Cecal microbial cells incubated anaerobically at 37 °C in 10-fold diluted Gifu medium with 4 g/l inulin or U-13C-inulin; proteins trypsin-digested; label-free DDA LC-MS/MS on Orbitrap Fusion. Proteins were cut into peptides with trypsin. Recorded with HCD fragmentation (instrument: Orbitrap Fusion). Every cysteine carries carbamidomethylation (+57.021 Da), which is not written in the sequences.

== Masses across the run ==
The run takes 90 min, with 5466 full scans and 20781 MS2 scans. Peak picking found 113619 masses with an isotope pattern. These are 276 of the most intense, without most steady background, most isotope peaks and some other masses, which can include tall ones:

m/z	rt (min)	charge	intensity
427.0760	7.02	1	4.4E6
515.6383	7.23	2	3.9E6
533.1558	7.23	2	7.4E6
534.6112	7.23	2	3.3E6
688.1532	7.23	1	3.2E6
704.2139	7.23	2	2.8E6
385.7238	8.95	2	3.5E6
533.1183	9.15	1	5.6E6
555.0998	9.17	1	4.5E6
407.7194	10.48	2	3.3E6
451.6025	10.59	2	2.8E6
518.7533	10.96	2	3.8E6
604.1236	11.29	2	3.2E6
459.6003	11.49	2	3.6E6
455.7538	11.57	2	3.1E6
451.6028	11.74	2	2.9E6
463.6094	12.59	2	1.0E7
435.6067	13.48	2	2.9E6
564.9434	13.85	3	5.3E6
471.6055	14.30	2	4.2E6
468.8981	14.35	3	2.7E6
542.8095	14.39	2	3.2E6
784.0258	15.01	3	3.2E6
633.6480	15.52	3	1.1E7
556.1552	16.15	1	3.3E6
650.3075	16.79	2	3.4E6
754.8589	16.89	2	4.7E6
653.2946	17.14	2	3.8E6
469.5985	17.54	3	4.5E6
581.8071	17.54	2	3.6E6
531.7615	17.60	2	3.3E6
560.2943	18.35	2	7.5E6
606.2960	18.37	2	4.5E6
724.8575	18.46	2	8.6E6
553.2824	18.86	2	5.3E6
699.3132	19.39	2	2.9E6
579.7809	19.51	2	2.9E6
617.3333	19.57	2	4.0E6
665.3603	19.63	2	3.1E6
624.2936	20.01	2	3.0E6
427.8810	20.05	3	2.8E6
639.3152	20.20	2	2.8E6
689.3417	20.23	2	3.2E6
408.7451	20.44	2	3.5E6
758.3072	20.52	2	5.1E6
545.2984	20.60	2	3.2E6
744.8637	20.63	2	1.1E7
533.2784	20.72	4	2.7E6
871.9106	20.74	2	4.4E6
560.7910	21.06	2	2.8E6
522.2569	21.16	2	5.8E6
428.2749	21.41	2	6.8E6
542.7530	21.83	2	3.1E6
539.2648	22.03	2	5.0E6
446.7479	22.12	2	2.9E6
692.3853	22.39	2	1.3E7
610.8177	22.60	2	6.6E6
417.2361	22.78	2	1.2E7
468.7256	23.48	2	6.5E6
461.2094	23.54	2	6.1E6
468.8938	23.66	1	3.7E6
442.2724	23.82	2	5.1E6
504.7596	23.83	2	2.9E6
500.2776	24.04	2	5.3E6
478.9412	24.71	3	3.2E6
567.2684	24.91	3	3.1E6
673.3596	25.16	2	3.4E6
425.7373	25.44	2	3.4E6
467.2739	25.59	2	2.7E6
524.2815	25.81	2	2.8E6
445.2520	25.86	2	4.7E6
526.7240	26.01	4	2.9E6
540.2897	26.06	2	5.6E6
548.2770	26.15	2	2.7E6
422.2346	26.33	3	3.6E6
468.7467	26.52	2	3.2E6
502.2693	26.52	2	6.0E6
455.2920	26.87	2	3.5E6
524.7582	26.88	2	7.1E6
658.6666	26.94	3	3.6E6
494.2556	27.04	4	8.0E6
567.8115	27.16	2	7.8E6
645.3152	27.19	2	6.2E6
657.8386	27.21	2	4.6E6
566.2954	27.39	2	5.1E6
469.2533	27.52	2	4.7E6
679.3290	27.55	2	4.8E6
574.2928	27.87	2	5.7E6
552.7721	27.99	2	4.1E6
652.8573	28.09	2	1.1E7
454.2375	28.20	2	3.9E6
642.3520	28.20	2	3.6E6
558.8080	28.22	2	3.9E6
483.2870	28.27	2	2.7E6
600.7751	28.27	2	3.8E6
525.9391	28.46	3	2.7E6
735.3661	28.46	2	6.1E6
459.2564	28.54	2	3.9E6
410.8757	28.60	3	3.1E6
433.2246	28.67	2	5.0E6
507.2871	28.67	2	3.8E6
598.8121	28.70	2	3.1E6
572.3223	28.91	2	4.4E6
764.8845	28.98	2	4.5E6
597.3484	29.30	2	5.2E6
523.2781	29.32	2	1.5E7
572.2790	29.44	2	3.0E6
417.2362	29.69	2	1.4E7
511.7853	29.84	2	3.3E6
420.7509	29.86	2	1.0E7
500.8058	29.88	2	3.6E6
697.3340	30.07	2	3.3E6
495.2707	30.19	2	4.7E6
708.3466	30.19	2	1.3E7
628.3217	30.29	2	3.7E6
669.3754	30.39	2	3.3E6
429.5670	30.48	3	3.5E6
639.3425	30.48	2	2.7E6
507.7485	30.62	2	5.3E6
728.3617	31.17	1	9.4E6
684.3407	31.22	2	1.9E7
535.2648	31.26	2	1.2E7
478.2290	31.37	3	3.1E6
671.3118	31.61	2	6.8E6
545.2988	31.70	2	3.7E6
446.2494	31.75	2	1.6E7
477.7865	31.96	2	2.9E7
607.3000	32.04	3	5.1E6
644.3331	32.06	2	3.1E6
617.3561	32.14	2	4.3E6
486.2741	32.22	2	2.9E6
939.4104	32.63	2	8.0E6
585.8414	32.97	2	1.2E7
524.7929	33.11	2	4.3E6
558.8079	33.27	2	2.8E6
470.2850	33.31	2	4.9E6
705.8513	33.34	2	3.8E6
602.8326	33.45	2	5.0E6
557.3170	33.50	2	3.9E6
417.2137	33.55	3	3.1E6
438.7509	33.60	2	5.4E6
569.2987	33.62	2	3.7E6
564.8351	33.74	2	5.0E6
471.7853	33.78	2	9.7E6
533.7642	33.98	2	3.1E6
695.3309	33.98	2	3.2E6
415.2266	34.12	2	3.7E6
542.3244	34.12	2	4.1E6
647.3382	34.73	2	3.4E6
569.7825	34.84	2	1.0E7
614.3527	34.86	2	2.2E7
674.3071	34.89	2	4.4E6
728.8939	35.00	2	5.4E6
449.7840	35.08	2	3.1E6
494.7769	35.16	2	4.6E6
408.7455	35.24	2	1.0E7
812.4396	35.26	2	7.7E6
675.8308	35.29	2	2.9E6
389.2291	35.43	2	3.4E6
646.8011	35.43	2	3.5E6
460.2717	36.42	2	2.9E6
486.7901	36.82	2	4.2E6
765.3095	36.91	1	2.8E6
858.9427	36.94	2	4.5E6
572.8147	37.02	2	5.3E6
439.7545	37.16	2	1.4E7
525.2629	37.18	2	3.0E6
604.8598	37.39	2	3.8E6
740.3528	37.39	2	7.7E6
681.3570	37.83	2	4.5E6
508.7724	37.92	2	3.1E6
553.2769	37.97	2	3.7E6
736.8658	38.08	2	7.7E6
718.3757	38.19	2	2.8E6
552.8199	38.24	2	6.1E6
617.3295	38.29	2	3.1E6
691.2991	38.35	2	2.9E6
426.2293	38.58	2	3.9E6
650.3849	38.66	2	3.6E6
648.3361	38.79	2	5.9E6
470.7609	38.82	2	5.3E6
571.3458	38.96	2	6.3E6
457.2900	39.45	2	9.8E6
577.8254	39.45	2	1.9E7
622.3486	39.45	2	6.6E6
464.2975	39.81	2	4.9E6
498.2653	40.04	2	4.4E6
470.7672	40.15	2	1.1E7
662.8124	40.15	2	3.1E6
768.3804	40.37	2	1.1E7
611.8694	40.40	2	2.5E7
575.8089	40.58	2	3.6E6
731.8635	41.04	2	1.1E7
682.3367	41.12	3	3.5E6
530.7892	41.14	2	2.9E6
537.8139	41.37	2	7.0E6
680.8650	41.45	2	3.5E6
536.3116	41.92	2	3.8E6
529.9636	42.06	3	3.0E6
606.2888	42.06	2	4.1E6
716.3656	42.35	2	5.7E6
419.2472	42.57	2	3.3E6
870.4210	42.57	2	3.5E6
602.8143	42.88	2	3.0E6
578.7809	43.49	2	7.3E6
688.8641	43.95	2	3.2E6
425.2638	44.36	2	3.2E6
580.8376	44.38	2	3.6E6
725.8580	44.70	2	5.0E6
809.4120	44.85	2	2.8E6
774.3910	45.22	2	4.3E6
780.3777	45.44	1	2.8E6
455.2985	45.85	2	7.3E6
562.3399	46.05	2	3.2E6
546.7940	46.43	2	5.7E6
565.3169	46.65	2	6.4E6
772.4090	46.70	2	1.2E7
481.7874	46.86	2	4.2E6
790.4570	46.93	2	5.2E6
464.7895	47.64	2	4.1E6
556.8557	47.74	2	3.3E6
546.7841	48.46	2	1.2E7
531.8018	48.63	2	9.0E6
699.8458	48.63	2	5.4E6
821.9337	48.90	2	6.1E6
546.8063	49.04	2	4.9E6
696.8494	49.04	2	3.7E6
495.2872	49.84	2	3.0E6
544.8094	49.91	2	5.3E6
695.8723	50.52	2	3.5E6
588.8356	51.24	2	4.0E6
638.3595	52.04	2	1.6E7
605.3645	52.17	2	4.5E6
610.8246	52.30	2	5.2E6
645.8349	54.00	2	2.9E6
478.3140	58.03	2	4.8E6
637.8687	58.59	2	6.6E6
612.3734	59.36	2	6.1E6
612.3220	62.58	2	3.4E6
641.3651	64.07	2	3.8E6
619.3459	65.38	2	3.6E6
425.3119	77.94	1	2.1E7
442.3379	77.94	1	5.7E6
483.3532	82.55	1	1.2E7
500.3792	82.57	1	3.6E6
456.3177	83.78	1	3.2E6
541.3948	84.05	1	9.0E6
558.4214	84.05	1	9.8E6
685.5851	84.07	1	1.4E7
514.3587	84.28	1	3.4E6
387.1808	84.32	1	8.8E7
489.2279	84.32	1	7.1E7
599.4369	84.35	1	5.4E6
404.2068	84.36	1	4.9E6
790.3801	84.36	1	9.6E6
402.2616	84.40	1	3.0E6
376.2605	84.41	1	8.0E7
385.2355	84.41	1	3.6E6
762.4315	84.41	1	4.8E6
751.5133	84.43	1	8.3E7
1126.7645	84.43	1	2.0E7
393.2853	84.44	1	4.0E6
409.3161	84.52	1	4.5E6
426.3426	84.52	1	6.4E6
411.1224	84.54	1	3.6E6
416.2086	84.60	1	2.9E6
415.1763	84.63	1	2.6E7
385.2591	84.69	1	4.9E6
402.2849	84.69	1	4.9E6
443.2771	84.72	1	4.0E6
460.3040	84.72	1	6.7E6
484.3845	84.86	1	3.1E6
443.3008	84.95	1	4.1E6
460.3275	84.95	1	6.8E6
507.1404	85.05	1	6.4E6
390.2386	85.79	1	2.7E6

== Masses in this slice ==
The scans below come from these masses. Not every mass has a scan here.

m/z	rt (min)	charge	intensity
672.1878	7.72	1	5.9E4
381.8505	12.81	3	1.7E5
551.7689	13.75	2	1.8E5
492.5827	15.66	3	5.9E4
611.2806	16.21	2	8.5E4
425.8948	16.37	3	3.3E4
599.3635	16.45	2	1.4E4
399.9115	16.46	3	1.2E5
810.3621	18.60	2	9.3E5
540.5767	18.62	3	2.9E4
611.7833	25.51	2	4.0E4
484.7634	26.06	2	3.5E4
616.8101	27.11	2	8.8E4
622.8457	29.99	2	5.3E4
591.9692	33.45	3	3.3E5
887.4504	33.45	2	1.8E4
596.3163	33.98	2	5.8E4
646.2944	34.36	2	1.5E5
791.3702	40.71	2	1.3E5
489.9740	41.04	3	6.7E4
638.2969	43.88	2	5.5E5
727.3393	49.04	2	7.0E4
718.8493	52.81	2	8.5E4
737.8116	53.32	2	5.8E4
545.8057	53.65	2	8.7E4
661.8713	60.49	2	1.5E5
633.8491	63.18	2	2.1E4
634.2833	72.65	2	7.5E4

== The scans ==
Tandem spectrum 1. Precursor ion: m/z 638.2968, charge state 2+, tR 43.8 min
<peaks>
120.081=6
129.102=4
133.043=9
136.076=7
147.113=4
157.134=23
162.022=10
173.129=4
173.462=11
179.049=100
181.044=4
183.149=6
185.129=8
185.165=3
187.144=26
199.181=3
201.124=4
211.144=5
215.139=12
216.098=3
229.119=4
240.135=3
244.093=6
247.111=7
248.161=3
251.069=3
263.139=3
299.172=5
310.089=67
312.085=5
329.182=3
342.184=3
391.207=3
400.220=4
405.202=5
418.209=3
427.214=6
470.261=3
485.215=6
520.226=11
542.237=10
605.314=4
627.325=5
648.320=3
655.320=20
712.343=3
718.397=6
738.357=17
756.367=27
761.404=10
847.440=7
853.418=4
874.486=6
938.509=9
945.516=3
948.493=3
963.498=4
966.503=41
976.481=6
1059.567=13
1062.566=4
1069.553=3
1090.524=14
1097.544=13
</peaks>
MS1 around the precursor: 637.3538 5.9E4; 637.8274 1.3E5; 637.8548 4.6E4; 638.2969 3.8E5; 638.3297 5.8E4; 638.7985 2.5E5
Fragment assignments:
179.05 → y(1)+
310.09 → y(2)+
520.23 → y(4)+
485.22 → b(4)+
542.24 → b(5)+
655.32 → b(6)+
756.37 → b(7)+
853.42 → b(8)+
427.21 → b(8)++
966.50 → b(9)+
1097.54 → b(10)+
738.36 → b(7)-H2O+
418.21 → b(8)-H2O++
948.49 → b(9)-H2O+
627.33 → a(6)+
938.51 → a(9)+
1069.55 → a(10)+
183.15 → internal-PI-CO
187.14 → internal-IT-CO
211.14 → internal-PI
215.14 → internal-IT
342.18 → internal-PIM
120.08 → immonium F
133.04 → immonium C(cam)
Peptide call: AFEHGITPIMC (favoured); alternatively AFEHGLTPIMC (outside chance)
The I/L forms fit the peaks equally well.

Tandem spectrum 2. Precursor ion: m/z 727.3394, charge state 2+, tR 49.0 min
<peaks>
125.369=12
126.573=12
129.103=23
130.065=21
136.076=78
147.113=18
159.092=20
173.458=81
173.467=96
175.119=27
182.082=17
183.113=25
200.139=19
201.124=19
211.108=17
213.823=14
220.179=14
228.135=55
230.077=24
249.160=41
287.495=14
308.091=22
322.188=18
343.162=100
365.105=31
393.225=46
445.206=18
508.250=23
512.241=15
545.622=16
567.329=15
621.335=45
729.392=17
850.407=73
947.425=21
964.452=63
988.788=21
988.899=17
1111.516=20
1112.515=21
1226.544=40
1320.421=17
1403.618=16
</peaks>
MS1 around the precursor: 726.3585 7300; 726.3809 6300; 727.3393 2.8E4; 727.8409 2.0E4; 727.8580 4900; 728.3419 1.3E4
Fragment assignments:
175.12 → y(1)+
322.19 → y(2)+
393.23 → y(3)+
508.25 → y(4)+
621.34 → y(5)+
850.41 → y(8)+
964.45 → y(9)+
1111.52 → y(10)+
1226.54 → y(11)+
228.14 → b(2)+
343.16 → b(3)+
947.43 → y(9)-NH3+
211.11 → b(2)-NH3+
200.14 → a(2)+
230.08 → internal-ND
1112.52 → y(10)+ iso1
Peptide call: LNDFNGGDIDAFR (secure)

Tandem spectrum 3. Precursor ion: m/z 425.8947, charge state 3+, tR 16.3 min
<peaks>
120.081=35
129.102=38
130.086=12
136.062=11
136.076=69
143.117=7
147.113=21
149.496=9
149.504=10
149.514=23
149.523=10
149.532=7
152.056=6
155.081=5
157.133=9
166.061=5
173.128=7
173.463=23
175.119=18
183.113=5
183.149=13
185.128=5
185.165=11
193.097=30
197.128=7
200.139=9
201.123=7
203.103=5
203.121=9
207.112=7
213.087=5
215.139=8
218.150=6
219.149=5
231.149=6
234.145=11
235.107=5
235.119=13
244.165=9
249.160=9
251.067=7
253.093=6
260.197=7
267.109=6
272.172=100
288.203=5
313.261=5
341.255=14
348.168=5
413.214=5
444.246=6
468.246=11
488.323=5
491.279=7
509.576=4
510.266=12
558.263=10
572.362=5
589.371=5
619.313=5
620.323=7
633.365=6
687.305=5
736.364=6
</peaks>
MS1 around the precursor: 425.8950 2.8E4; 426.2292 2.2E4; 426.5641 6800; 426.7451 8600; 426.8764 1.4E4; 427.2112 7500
Fragment assignments:
175.12 → y(1)+
272.17 → y(2)+
558.26 → y(5)+
687.31 → y(6)+
341.26 → b(3)+
488.32 → b(4)+
589.37 → b(5)+
313.26 → a(3)+
120.08 → immonium F
Peptide call: KIVFTEGNDPR (secure)

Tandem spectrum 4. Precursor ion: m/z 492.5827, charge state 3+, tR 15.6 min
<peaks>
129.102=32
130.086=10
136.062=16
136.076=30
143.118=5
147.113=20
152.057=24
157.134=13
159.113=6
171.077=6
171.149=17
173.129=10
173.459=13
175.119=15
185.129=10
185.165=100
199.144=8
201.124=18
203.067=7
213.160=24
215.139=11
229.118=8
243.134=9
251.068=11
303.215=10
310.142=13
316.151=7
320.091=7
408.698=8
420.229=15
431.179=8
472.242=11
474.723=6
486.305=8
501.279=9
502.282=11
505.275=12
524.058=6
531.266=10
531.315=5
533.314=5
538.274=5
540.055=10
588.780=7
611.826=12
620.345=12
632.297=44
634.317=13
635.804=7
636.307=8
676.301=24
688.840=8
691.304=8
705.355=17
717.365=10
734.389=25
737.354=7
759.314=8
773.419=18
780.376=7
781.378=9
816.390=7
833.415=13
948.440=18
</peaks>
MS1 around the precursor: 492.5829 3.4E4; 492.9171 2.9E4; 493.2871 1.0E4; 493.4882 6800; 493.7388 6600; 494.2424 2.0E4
Fragment assignments:
147.11 → y(1)+
303.22 → y(2)+
505.28 → y(4)+
634.32 → y(5)+
705.36 → y(6)+
833.42 → y(7)+
948.44 → y(8)+
474.72 → y(8)++
531.27 → y(9)++
588.78 → y(10)++
632.30 → y(11)++
688.84 → y(12)++
213.16 → b(2)+
129.10 → y(1)-H2O+
130.09 → y(1)-NH3+
816.39 → y(7)-NH3+
408.70 → y(7)-NH3++
185.17 → a(2)+
316.15 → internal-ISD
431.18 → internal-SDLD
Peptide call: VISDLDQAESDRK (secure)

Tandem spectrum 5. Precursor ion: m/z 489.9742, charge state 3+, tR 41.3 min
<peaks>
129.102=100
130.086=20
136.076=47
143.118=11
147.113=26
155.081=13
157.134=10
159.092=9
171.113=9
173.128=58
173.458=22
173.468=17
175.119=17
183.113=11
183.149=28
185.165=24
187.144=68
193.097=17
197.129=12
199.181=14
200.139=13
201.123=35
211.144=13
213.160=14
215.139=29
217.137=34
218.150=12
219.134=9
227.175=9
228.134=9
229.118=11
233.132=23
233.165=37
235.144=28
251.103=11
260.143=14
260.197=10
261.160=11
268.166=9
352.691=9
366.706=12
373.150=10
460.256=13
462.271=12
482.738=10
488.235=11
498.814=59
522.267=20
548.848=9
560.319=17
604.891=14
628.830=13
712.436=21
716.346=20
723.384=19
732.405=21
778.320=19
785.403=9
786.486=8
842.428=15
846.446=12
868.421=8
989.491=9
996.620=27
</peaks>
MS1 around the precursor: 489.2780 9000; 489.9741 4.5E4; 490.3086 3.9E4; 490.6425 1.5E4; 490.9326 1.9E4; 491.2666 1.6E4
Fragment assignments:
147.11 → y(1)+
260.20 → y(2)+
786.49 → y(7)+
996.62 → y(9)+
498.81 → y(9)++
604.89 → y(11)++
260.14 → b(2)+
129.10 → y(1)-H2O+
130.09 → y(1)-NH3+
712.44 → y(6)-NH3+
Peptide call: MKLVPLGDRVVLK (uncertain); alternatively MKLVPLGDRVVIK (uncertain)
The I/L forms fit the peaks equally well.

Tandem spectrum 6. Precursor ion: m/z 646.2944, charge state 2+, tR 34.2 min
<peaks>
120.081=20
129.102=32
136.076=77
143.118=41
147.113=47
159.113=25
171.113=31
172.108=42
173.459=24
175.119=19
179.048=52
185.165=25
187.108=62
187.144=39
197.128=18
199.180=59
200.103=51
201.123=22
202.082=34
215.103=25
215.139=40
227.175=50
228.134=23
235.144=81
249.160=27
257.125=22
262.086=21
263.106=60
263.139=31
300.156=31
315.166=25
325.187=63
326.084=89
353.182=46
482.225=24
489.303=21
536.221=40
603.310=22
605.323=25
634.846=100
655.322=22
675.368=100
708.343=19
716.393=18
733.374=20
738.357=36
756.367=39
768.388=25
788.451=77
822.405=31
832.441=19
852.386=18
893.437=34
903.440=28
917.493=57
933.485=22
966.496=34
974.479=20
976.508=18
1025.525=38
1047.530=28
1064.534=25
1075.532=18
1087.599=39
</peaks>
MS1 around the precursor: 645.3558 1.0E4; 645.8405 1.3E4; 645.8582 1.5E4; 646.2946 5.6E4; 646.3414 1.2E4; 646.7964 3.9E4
Fragment assignments:
179.05 → y(1)+
326.08 → y(2)+
536.22 → y(4)+
655.32 → b(6)+
756.37 → b(7)+
966.50 → b(9)+
262.09 → y(2)-CH4SO+
738.36 → b(7)-H2O+
120.08 → immonium F
Peptide call: AFEHGITPIM(ox)C (uncertain); alternatively AFEHGLTPIM(ox)C (outside chance)
The I/L forms fit the peaks equally well.

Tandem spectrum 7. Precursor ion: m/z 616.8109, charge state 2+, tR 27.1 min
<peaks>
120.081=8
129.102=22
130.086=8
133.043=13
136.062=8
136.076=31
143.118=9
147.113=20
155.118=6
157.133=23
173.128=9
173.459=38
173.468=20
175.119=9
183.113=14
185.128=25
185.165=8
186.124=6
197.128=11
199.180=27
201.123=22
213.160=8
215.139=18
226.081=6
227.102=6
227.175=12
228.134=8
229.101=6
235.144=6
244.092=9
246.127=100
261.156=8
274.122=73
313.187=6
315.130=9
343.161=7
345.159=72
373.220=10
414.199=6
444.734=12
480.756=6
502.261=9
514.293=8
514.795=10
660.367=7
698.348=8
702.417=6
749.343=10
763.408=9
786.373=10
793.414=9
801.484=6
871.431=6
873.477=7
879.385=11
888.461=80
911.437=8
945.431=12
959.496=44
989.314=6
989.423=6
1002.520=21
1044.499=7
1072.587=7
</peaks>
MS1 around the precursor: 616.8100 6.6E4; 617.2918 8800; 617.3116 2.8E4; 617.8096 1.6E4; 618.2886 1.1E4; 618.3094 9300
Fragment assignments:
147.11 → y(1)+
261.16 → y(2)+
660.37 → y(6)+
888.46 → y(8)+
444.73 → y(8)++
959.50 → y(9)+
1072.59 → y(10)+
274.12 → b(2)+
345.16 → b(3)+
129.10 → y(1)-H2O+
130.09 → y(1)-NH3+
871.43 → y(8)-NH3+
133.04 → a(1)+
246.13 → a(2)+
157.13 → internal-LA-CO
185.13 → internal-LA
197.13 → internal-TL-H2O
215.14 → internal-TL
228.13 → internal-LN
229.10 → internal-PM
Peptide call: CLAPMANTLNK (secure)

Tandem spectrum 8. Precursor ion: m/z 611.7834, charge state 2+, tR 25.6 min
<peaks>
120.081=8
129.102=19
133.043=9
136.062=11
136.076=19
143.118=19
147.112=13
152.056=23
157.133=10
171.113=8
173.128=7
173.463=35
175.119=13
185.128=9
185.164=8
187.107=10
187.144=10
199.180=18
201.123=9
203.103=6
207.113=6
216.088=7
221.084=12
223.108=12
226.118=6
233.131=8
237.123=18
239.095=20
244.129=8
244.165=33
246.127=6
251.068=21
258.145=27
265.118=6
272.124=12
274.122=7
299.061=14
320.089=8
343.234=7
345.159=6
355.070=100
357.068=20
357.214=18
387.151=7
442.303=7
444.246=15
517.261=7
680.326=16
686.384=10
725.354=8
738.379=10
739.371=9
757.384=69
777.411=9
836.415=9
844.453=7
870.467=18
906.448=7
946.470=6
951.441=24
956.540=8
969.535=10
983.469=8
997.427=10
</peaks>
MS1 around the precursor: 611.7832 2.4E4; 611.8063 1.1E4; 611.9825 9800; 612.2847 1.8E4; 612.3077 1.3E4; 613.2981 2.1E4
Fragment assignments:
147.11 → y(1)+
244.17 → y(2)+
517.26 → y(5)+
680.33 → y(6)+
836.42 → y(8)+
951.44 → y(9)+
272.12 → b(3)+
387.15 → b(4)+
129.10 → y(1)-H2O+
244.13 → a(3)+
136.08 → immonium Y
Peptide call: N(deam)GVDGVYSADPK (secure)

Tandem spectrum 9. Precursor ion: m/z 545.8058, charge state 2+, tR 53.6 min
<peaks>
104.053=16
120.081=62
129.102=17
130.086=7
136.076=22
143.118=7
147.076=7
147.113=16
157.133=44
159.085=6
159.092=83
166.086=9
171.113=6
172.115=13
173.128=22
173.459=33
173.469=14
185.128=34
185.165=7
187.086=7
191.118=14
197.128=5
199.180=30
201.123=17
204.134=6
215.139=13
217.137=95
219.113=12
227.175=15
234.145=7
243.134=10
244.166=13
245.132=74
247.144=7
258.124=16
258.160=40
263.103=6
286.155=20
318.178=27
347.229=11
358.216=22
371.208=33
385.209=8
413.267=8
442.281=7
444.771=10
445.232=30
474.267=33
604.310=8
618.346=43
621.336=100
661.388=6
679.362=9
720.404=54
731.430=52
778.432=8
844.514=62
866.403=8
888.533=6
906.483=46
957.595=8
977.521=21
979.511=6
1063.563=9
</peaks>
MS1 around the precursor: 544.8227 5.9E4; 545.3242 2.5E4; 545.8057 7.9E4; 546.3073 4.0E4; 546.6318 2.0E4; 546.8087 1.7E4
Fragment assignments:
147.11 → y(1)+
204.13 → y(2)+
318.18 → y(3)+
474.27 → y(5)+
621.34 → y(6)+
720.40 → y(7)+
906.48 → y(8)+
977.52 → y(9)+
185.13 → b(2)+
371.21 → b(3)+
129.10 → y(1)-H2O+
130.09 → y(1)-NH3+
604.31 → y(6)-NH3+
445.23 → y(8)-NH3++
157.13 → a(2)+
247.14 → internal-VF
258.12 → internal-AW
258.16 → internal-WV-CO
286.16 → internal-WV
120.08 → immonium F
159.09 → immonium W
Peptide call: IAWVFGVNGK (secure)

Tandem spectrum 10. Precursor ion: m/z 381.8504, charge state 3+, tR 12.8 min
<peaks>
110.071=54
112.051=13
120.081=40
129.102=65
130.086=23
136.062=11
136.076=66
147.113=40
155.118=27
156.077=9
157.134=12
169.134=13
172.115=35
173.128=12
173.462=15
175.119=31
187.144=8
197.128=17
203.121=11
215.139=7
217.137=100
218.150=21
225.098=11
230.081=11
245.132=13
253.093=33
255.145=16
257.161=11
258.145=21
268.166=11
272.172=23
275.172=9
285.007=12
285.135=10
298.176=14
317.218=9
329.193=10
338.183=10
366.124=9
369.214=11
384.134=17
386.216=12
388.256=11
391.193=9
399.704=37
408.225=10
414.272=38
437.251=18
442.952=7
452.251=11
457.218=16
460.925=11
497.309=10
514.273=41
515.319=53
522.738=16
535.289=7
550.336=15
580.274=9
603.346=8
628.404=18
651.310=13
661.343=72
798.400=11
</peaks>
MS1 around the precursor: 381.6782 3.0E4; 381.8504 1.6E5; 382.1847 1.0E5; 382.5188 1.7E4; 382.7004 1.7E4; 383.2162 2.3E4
Fragment assignments:
175.12 → y(1)+
272.17 → y(2)+
386.22 → y(3)+
514.27 → y(4)+
661.34 → y(5)+
798.40 → y(6)+
399.70 → y(6)++
457.22 → y(7)++
522.74 → y(8)++
255.15 → y(2)-NH3+
391.19 → y(6)-NH3++
203.12 → a(2)+
384.13 → internal-MDH
110.07 → immonium H
120.08 → immonium F
Peptide call: VMDHFQNPR (secure)

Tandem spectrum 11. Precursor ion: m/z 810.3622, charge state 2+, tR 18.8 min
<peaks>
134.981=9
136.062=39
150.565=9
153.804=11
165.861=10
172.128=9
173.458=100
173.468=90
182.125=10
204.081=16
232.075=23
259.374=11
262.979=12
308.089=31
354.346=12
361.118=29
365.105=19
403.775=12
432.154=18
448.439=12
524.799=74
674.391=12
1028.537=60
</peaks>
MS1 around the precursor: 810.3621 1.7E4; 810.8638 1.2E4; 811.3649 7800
Fragment assignments:
1028.54 → y(10)+
232.08 → b(2)+
361.12 → b(3)+
432.15 → b(4)+
204.08 → a(2)+
Peptide call: CAEACPEGAITQNAK (probable)

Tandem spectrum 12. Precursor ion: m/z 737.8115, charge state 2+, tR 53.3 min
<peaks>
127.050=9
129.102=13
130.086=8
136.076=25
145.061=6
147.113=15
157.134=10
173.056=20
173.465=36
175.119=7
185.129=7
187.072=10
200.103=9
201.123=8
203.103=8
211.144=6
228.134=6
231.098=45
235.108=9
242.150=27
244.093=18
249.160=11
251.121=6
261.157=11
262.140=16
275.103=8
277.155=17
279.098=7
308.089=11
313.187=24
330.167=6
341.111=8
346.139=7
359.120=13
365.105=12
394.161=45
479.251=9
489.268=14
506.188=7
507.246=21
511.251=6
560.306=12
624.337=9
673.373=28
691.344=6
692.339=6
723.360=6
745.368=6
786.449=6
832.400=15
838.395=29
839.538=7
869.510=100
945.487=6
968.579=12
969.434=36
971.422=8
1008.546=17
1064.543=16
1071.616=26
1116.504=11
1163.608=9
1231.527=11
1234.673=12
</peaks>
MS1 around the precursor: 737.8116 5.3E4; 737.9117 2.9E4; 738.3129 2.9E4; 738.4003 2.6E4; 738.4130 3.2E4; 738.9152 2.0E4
Fragment assignments:
147.11 → y(1)+
262.14 → y(2)+
489.27 → y(4)+
560.31 → y(5)+
723.36 → y(6)+
838.40 → y(7)+
969.43 → y(8)+
1116.50 → y(9)+
1231.53 → y(10)+
173.06 → b(2)+
244.09 → b(3)+
359.12 → b(4)+
506.19 → b(5)+
129.10 → y(1)-H2O+
130.09 → y(1)-NH3+
341.11 → b(4)-H2O+
145.06 → a(2)+
136.08 → immonium Y
Peptide call: GDADFMDYANIDK (secure)

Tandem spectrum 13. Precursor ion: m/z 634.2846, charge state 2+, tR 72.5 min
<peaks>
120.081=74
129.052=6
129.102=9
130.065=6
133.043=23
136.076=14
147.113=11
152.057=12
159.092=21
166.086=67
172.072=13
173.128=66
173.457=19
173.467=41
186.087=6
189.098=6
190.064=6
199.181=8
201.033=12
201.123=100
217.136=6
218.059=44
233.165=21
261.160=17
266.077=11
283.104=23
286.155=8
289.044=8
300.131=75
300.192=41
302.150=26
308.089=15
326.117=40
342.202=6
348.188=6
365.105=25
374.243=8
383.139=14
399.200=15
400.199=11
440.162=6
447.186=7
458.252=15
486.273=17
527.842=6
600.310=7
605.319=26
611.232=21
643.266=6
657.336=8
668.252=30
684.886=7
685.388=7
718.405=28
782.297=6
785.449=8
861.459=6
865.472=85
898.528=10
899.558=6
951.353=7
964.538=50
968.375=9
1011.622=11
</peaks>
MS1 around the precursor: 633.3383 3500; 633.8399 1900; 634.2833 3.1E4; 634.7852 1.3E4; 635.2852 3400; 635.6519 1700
Fragment assignments:
166.09 → y(1)+
326.12 → y(2)+
383.14 → y(3)+
611.23 → y(5)+
668.25 → y(6)+
782.30 → y(7)+
968.38 → y(8)+
201.12 → b(2)+
300.19 → b(3)+
486.27 → b(4)+
600.31 → b(5)+
657.34 → b(6)+
951.35 → y(8)-NH3+
173.13 → a(2)+
400.20 → internal-VWN
120.08 → immonium F
133.04 → immonium C(cam)
159.09 → immonium W
Peptide call: TVVWNGPMGCF (secure)

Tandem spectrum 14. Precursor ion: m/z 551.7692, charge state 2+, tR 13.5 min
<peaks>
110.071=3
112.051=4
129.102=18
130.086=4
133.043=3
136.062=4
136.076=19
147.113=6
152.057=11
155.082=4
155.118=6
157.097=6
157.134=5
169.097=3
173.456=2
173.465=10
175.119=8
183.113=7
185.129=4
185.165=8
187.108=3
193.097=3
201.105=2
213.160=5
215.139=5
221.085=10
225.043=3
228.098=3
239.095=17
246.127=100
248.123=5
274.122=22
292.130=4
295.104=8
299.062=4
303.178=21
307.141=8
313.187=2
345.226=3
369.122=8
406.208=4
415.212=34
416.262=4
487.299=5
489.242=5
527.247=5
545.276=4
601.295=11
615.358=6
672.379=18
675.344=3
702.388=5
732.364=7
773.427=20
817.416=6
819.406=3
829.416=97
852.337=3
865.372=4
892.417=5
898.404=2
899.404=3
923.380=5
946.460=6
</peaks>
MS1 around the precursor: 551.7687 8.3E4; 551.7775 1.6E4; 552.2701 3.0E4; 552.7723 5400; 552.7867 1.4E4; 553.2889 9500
Fragment assignments:
175.12 → y(1)+
303.18 → y(2)+
489.24 → y(4)+
675.34 → y(6)+
732.36 → y(7)+
829.42 → y(8)+
415.21 → y(8)++
274.12 → b(2)+
406.21 → y(8)-H2O++
133.04 → a(1)+
246.13 → a(2)+
155.08 → internal-PG
169.10 → internal-SV-H2O
187.11 → internal-SV
527.25 → internal-PGSVAD
Peptide call: CIPGSVADQR (secure)

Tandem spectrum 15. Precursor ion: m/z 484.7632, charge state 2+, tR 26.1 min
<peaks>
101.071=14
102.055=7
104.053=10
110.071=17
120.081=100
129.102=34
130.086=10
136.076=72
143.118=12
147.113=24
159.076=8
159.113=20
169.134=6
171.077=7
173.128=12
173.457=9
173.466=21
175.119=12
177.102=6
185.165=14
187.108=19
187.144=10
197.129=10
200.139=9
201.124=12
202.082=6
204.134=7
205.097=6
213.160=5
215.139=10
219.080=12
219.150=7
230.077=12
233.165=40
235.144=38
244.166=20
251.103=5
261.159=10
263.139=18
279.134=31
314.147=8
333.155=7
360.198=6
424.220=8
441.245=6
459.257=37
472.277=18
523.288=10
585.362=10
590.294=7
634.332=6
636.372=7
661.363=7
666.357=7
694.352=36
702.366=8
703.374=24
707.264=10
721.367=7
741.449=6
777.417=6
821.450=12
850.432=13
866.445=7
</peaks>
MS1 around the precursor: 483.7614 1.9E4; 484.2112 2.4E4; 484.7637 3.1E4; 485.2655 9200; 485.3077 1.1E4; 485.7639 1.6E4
Fragment assignments:
147.11 → y(1)+
424.22 → y(3)+
523.29 → y(4)+
636.37 → y(5)+
821.45 → y(7)+
205.10 → b(2)+
333.16 → b(3)+
129.10 → y(1)-H2O+
130.09 → y(1)-NH3+
177.10 → a(2)+
101.07 → immonium Q
120.08 → immonium F
136.08 → immonium Y
Peptide call: FGQIVNYK (probable)

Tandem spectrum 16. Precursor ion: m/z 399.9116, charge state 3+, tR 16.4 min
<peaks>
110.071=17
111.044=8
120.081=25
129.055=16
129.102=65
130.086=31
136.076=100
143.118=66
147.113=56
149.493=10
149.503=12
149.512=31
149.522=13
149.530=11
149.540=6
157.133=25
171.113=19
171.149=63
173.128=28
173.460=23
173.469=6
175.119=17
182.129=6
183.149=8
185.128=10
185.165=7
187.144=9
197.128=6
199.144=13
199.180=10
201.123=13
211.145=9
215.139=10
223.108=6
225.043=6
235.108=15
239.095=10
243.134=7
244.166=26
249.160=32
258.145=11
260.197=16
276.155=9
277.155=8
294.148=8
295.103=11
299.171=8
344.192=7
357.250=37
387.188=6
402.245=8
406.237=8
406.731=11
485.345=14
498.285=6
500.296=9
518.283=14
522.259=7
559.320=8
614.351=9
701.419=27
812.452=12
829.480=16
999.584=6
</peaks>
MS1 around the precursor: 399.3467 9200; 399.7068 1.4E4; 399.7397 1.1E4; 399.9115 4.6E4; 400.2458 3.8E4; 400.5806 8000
Fragment assignments:
147.11 → y(1)+
260.20 → y(2)+
357.25 → y(3)+
485.35 → y(4)+
701.42 → y(6)+
829.48 → y(7)+
999.58 → y(9)+
500.30 → y(9)++
199.14 → b(2)+
129.10 → y(1)-H2O+
130.09 → y(1)-NH3+
812.45 → y(7)-NH3+
406.24 → y(7)-H2O++
406.73 → y(7)-NH3++
171.15 → a(2)+
299.17 → internal-GLQ
Peptide call: VVGLQTDKPLK (secure)

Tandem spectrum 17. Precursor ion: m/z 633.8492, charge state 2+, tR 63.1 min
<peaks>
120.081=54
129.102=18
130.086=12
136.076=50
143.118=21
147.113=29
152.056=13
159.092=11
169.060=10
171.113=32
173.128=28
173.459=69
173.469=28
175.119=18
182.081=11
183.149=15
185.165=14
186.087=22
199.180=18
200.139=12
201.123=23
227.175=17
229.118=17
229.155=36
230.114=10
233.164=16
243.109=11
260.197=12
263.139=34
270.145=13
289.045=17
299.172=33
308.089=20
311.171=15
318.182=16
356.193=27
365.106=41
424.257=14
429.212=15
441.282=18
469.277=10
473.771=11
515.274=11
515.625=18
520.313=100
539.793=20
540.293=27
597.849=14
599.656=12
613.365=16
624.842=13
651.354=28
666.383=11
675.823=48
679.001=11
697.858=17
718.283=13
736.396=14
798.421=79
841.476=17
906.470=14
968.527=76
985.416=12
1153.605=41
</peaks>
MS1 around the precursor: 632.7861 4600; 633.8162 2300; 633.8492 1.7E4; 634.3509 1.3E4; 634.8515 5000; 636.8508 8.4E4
Fragment assignments:
147.11 → y(1)+
260.20 → y(2)+
520.31 → y(4)+
651.35 → y(5)+
798.42 → y(6)+
968.53 → y(8)+
1153.61 → y(10)+
171.11 → b(2)+
299.17 → b(3)+
356.19 → b(4)+
469.28 → b(5)+
129.10 → y(1)-H2O+
130.09 → y(1)-NH3+
143.12 → a(2)+
441.28 → a(5)+
624.84 → precursor-H2O++
186.09 → internal-GQ
243.11 → internal-GQG
318.18 → internal-GIF
120.08 → immonium F
136.08 → immonium Y
Peptide call: IGQGIFMPYLK (secure)

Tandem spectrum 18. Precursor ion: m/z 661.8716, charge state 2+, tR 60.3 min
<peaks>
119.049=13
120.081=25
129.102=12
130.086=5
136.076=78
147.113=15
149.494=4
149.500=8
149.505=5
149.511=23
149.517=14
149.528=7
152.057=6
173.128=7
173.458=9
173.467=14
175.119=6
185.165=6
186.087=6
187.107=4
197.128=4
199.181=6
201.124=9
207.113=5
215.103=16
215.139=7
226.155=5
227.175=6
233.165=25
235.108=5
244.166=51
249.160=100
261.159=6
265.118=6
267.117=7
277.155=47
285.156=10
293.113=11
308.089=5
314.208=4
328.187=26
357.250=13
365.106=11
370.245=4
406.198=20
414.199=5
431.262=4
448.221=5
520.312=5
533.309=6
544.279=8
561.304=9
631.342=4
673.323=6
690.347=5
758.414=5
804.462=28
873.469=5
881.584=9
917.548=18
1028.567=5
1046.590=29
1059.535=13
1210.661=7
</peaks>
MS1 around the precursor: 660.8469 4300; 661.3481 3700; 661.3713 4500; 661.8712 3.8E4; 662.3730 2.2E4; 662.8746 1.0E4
Fragment assignments:
147.11 → y(1)+
244.17 → y(2)+
357.25 → y(3)+
520.31 → y(4)+
804.46 → y(7)+
917.55 → y(8)+
1046.59 → y(9)+
277.16 → b(2)+
406.20 → b(3)+
690.35 → b(6)+
129.10 → y(1)-H2O+
130.09 → y(1)-NH3+
226.16 → y(2)-H2O+
673.32 → b(6)-NH3+
249.16 → a(2)+
265.12 → internal-YE-CO
285.16 → internal-LGN
293.11 → internal-YE
414.20 → internal-ELGN
448.22 → internal-GNIY
136.08 → immonium Y
Peptide call: LYELGNIYLPK (favoured); alternatively LYELGNIYIPK (outside chance)
The I/L forms fit the peaks equally well.

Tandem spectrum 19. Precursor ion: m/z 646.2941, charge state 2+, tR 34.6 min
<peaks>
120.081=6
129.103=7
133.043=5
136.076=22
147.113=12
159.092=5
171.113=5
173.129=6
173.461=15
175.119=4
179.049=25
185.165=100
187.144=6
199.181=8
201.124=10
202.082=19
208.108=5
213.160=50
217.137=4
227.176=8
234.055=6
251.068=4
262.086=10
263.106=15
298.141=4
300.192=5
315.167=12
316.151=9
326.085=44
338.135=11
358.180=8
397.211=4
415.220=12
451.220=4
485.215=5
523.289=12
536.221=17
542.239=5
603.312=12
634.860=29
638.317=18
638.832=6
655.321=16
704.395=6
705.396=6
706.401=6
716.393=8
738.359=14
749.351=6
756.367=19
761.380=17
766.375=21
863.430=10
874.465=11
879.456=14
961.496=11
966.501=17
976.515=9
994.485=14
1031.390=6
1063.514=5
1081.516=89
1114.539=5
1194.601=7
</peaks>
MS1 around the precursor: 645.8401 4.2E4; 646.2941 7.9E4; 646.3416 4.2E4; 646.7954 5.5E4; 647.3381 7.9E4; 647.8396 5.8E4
Fragment assignments:
179.05 → y(1)+
326.09 → y(2)+
536.22 → y(4)+
485.22 → b(4)+
542.24 → b(5)+
655.32 → b(6)+
756.37 → b(7)+
966.50 → b(9)+
262.09 → y(2)-CH4SO+
738.36 → b(7)-H2O+
120.08 → immonium F
133.04 → immonium C(cam)
Peptide call: AFEHGITPIM(ox)C (favoured); alternatively AFEHGLTPIM(ox)C (outside chance)
The I/L forms fit the peaks equally well.

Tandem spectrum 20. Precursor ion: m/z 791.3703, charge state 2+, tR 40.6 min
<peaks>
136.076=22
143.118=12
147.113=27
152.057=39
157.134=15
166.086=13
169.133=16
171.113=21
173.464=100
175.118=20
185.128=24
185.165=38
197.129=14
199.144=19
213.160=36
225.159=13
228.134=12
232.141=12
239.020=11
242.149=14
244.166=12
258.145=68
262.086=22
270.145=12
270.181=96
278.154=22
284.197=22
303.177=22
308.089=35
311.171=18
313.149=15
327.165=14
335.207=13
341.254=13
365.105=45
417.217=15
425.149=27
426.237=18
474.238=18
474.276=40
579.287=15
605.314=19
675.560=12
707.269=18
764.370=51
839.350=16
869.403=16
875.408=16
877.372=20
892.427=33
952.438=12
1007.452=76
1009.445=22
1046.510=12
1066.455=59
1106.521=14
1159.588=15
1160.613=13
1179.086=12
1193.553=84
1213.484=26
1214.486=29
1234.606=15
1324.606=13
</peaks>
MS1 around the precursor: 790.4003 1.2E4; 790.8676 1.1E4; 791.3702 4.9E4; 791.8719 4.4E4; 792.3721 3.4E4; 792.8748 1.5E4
Fragment assignments:
175.12 → y(1)+
232.14 → y(2)+
303.18 → y(3)+
579.29 → y(5)+
764.37 → y(7)+
1106.52 → y(10)+
1193.55 → y(11)+
1324.61 → y(12)+
258.15 → b(3)+
Peptide call: SGIMSIDNGQFEAGR (secure)

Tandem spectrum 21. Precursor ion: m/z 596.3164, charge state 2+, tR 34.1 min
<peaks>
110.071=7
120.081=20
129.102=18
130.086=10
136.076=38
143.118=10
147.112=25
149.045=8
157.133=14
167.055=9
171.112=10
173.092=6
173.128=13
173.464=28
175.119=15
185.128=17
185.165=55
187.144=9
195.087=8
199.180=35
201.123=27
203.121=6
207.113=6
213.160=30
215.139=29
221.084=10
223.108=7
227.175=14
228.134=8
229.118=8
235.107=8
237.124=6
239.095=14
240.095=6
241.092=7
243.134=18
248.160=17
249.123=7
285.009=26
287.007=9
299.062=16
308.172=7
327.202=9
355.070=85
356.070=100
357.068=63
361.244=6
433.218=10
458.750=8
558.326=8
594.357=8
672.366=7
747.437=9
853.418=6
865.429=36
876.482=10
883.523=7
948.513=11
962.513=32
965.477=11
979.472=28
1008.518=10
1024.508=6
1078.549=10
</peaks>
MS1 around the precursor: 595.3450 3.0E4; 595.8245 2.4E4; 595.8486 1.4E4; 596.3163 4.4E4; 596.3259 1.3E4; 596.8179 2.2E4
Fragment assignments:
147.11 → y(1)+
865.43 → y(7)+
433.22 → y(7)++
979.47 → y(8)+
1078.55 → y(9)+
213.16 → b(2)+
327.20 → b(3)+
129.10 → y(1)-H2O+
130.09 → y(1)-NH3+
185.17 → a(2)+
136.08 → immonium Y
Peptide call: IVNPESEYLK (probable)

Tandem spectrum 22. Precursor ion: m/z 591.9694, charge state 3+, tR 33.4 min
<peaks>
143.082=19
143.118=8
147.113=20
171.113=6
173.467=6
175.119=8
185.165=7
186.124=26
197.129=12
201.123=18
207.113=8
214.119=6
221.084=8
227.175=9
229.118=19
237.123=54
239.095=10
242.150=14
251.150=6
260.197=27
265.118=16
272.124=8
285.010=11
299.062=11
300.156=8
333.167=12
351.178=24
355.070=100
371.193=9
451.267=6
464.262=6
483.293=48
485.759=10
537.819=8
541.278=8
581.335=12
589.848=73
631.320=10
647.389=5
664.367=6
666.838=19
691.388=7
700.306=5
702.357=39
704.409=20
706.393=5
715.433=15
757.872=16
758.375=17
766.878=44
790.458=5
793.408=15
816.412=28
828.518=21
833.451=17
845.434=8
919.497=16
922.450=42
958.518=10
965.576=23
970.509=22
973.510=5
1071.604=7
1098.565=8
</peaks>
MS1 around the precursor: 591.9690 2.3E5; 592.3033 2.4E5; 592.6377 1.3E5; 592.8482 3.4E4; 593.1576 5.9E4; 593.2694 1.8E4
Fragment assignments:
175.12 → y(1)+
451.27 → y(3)+
647.39 → y(5)+
704.41 → y(6)+
1098.57 → y(9)+
631.32 → y(10)++
666.84 → y(11)++
702.36 → y(12)++
766.88 → y(13)++
816.41 → y(14)++
143.08 → b(2)+
242.15 → b(3)+
371.19 → b(4)+
541.28 → y(9)-NH3++
757.87 → y(13)-H2O++
272.12 → internal-EAA
300.16 → internal-AVE
758.38 → y(13)-H2O++ iso1
Peptide call: AAVEAAYEHQGPVYLR (secure)

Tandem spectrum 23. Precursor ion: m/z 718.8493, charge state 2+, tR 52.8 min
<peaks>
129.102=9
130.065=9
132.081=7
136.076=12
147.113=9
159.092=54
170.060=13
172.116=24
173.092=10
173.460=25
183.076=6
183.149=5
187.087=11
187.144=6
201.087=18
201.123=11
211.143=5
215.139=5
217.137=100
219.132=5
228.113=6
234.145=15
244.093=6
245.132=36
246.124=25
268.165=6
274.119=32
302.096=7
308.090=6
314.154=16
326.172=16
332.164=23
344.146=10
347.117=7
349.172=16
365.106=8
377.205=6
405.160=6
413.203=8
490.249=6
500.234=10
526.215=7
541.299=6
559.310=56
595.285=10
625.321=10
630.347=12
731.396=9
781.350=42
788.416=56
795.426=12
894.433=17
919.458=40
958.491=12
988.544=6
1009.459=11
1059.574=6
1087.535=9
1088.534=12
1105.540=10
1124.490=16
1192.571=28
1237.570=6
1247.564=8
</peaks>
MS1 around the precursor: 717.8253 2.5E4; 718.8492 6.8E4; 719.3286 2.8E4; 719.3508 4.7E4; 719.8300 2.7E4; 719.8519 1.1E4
Fragment assignments:
147.11 → y(1)+
234.15 → y(2)+
349.17 → y(3)+
559.31 → y(5)+
630.35 → y(6)+
731.40 → y(7)+
788.42 → y(8)+
919.46 → y(9)+
1105.54 → y(10)+
1192.57 → y(11)+
245.13 → b(2)+
332.16 → b(3)+
1088.53 → b(10)+
129.10 → y(1)-H2O+
541.30 → y(5)-H2O+
1087.54 → y(10)-H2O+
314.15 → b(3)-H2O+
500.23 → b(4)-H2O+
217.14 → a(2)+
173.09 → internal-TA
183.15 → internal-PI-CO
201.12 → internal-IS
211.14 → internal-PI
246.12 → internal-SW-CO
274.12 → internal-SW
326.17 → internal-PID
405.16 → internal-SWM
413.20 → internal-PIDS
159.09 → immonium W
Peptide call: MISWMGTAPIDSK (secure)

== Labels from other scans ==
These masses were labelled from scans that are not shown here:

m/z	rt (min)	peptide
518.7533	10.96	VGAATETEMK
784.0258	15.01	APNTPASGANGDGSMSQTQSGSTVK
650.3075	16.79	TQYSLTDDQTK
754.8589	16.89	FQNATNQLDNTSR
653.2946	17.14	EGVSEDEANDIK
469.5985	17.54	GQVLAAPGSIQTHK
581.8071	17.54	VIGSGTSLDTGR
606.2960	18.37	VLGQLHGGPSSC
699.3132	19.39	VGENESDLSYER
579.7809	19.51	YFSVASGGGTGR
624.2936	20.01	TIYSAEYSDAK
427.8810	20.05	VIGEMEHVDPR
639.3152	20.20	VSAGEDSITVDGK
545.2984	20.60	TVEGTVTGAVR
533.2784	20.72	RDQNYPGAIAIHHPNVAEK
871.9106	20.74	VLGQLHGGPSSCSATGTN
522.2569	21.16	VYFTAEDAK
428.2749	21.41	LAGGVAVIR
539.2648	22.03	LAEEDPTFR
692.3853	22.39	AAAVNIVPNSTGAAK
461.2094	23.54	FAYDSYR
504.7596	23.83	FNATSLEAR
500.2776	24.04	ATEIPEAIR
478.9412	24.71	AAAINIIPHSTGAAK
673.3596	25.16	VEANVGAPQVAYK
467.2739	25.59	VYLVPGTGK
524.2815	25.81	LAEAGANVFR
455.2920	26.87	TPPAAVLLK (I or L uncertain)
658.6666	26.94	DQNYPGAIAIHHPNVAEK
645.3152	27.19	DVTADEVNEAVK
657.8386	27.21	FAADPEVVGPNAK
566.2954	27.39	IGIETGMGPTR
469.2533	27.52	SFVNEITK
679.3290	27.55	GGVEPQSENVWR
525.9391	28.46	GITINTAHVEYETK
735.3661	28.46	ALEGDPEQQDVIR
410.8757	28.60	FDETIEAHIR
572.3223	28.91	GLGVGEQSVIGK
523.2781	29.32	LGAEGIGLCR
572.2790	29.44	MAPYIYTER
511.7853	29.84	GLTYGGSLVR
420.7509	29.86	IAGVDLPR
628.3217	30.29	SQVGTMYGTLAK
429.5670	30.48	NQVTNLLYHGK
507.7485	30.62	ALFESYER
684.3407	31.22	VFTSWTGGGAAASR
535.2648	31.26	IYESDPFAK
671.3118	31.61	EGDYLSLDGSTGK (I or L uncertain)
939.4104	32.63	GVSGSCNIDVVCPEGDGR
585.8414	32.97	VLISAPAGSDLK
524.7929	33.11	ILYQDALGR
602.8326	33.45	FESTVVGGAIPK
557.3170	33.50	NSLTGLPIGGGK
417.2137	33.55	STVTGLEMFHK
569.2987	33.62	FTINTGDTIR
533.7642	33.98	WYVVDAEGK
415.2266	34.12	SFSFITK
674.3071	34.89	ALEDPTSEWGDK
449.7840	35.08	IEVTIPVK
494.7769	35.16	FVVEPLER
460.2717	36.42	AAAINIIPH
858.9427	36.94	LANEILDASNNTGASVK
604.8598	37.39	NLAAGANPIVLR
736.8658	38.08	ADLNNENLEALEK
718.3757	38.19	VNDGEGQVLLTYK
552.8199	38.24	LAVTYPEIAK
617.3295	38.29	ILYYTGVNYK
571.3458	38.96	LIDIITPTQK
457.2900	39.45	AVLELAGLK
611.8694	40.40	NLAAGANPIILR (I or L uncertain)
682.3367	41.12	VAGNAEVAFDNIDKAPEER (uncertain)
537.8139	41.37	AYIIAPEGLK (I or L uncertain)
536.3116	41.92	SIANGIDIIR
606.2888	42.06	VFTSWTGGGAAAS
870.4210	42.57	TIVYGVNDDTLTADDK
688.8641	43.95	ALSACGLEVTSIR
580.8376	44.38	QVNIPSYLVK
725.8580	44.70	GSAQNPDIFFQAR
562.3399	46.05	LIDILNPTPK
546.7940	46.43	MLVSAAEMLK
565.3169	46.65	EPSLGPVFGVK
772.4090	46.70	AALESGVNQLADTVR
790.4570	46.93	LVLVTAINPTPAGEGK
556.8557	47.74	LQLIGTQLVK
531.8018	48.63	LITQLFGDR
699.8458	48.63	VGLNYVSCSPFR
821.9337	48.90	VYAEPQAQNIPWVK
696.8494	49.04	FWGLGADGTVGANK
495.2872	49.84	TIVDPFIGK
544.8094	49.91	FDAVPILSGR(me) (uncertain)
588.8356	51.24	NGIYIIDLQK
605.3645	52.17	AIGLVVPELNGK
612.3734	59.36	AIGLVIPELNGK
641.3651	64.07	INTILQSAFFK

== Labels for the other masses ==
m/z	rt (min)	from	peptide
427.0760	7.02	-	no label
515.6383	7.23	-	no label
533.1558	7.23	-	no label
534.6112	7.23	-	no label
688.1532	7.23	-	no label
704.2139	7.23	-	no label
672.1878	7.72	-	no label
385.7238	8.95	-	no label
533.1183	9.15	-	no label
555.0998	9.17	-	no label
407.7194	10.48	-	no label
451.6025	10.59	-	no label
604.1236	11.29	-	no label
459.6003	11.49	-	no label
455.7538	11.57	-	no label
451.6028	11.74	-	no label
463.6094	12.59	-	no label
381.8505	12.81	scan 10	VMDHFQNPR
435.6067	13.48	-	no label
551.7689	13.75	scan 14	CIPGSVADQR
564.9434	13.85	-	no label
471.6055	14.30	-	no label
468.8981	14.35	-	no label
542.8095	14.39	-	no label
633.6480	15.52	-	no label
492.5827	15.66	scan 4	VISDLDQAESDRK
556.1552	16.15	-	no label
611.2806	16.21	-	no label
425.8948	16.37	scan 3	KIVFTEGNDPR
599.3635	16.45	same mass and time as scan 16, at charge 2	VVGLQTDKPLK
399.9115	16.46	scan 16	VVGLQTDKPLK
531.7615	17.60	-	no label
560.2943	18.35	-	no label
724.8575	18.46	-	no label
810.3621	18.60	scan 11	CAEACPEGAITQNAK
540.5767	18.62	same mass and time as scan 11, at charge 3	CAEACPEGAITQNAK
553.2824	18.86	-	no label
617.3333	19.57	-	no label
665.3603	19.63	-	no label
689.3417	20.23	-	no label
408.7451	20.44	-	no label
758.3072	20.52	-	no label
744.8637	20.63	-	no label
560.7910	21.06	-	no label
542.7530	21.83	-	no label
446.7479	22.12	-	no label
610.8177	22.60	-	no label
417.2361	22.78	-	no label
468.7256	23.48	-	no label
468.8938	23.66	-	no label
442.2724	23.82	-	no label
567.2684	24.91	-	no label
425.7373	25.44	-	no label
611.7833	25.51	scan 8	N(deam)GVDGVYSADPK
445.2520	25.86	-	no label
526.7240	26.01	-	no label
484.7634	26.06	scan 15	FGQIVNYK
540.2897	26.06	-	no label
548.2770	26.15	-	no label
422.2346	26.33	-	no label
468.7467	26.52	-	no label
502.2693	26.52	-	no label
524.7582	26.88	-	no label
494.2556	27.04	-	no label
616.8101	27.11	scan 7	CLAPMANTLNK
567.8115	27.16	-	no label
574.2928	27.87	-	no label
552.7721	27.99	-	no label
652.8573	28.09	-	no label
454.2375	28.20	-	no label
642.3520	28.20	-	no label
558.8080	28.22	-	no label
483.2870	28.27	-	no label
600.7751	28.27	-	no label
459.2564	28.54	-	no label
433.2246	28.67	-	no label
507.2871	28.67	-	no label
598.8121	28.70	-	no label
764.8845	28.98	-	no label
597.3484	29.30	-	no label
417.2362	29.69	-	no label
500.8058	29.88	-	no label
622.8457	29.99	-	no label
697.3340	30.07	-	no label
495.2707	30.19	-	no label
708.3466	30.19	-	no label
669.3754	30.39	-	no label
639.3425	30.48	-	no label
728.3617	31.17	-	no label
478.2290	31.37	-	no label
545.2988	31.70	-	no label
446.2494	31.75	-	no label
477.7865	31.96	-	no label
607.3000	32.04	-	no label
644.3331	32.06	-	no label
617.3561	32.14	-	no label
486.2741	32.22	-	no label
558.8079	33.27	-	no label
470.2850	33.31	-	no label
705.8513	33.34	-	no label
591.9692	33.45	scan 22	AAVEAAYEHQGPVYLR
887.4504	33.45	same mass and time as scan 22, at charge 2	AAVEAAYEHQGPVYLR
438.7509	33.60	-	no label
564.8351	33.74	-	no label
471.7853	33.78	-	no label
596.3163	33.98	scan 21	IVNPESEYLK
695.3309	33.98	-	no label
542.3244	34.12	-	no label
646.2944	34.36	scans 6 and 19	AFEHGITPIM(ox)C (I or L uncertain)
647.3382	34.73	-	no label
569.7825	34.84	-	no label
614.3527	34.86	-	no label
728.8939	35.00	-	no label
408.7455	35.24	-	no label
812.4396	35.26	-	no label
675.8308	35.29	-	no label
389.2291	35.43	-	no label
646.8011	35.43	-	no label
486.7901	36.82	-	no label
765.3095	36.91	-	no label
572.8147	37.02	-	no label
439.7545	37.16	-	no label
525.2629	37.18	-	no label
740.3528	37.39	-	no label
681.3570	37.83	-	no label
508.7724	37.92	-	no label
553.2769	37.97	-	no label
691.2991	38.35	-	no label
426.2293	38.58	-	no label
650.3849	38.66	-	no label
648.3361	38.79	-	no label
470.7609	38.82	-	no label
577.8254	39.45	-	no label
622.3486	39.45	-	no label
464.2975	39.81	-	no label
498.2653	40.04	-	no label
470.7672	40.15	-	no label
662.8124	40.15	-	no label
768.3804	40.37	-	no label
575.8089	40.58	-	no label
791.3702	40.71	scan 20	SGIMSIDNGQFEAGR
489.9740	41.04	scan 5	MKLVPLGDRVVLK (I or L uncertain)
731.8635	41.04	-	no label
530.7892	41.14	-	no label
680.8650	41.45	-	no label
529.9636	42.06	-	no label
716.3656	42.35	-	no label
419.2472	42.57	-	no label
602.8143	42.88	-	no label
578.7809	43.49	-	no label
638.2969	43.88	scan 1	AFEHGITPIMC (I or L uncertain)
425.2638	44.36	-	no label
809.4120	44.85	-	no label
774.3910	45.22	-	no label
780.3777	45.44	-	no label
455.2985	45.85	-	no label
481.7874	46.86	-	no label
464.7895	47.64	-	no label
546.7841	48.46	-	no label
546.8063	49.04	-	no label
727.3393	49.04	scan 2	LNDFNGGDIDAFR
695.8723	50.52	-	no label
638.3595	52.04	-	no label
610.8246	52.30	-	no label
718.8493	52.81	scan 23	MISWMGTAPIDSK
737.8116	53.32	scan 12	GDADFMDYANIDK
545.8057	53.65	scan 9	IAWVFGVNGK
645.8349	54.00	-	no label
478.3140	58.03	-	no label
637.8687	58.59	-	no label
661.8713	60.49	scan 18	LYELGNIYLPK (I or L uncertain)
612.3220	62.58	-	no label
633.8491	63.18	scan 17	IGQGIFMPYLK
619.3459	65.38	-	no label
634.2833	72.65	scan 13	TVVWNGPMGCF
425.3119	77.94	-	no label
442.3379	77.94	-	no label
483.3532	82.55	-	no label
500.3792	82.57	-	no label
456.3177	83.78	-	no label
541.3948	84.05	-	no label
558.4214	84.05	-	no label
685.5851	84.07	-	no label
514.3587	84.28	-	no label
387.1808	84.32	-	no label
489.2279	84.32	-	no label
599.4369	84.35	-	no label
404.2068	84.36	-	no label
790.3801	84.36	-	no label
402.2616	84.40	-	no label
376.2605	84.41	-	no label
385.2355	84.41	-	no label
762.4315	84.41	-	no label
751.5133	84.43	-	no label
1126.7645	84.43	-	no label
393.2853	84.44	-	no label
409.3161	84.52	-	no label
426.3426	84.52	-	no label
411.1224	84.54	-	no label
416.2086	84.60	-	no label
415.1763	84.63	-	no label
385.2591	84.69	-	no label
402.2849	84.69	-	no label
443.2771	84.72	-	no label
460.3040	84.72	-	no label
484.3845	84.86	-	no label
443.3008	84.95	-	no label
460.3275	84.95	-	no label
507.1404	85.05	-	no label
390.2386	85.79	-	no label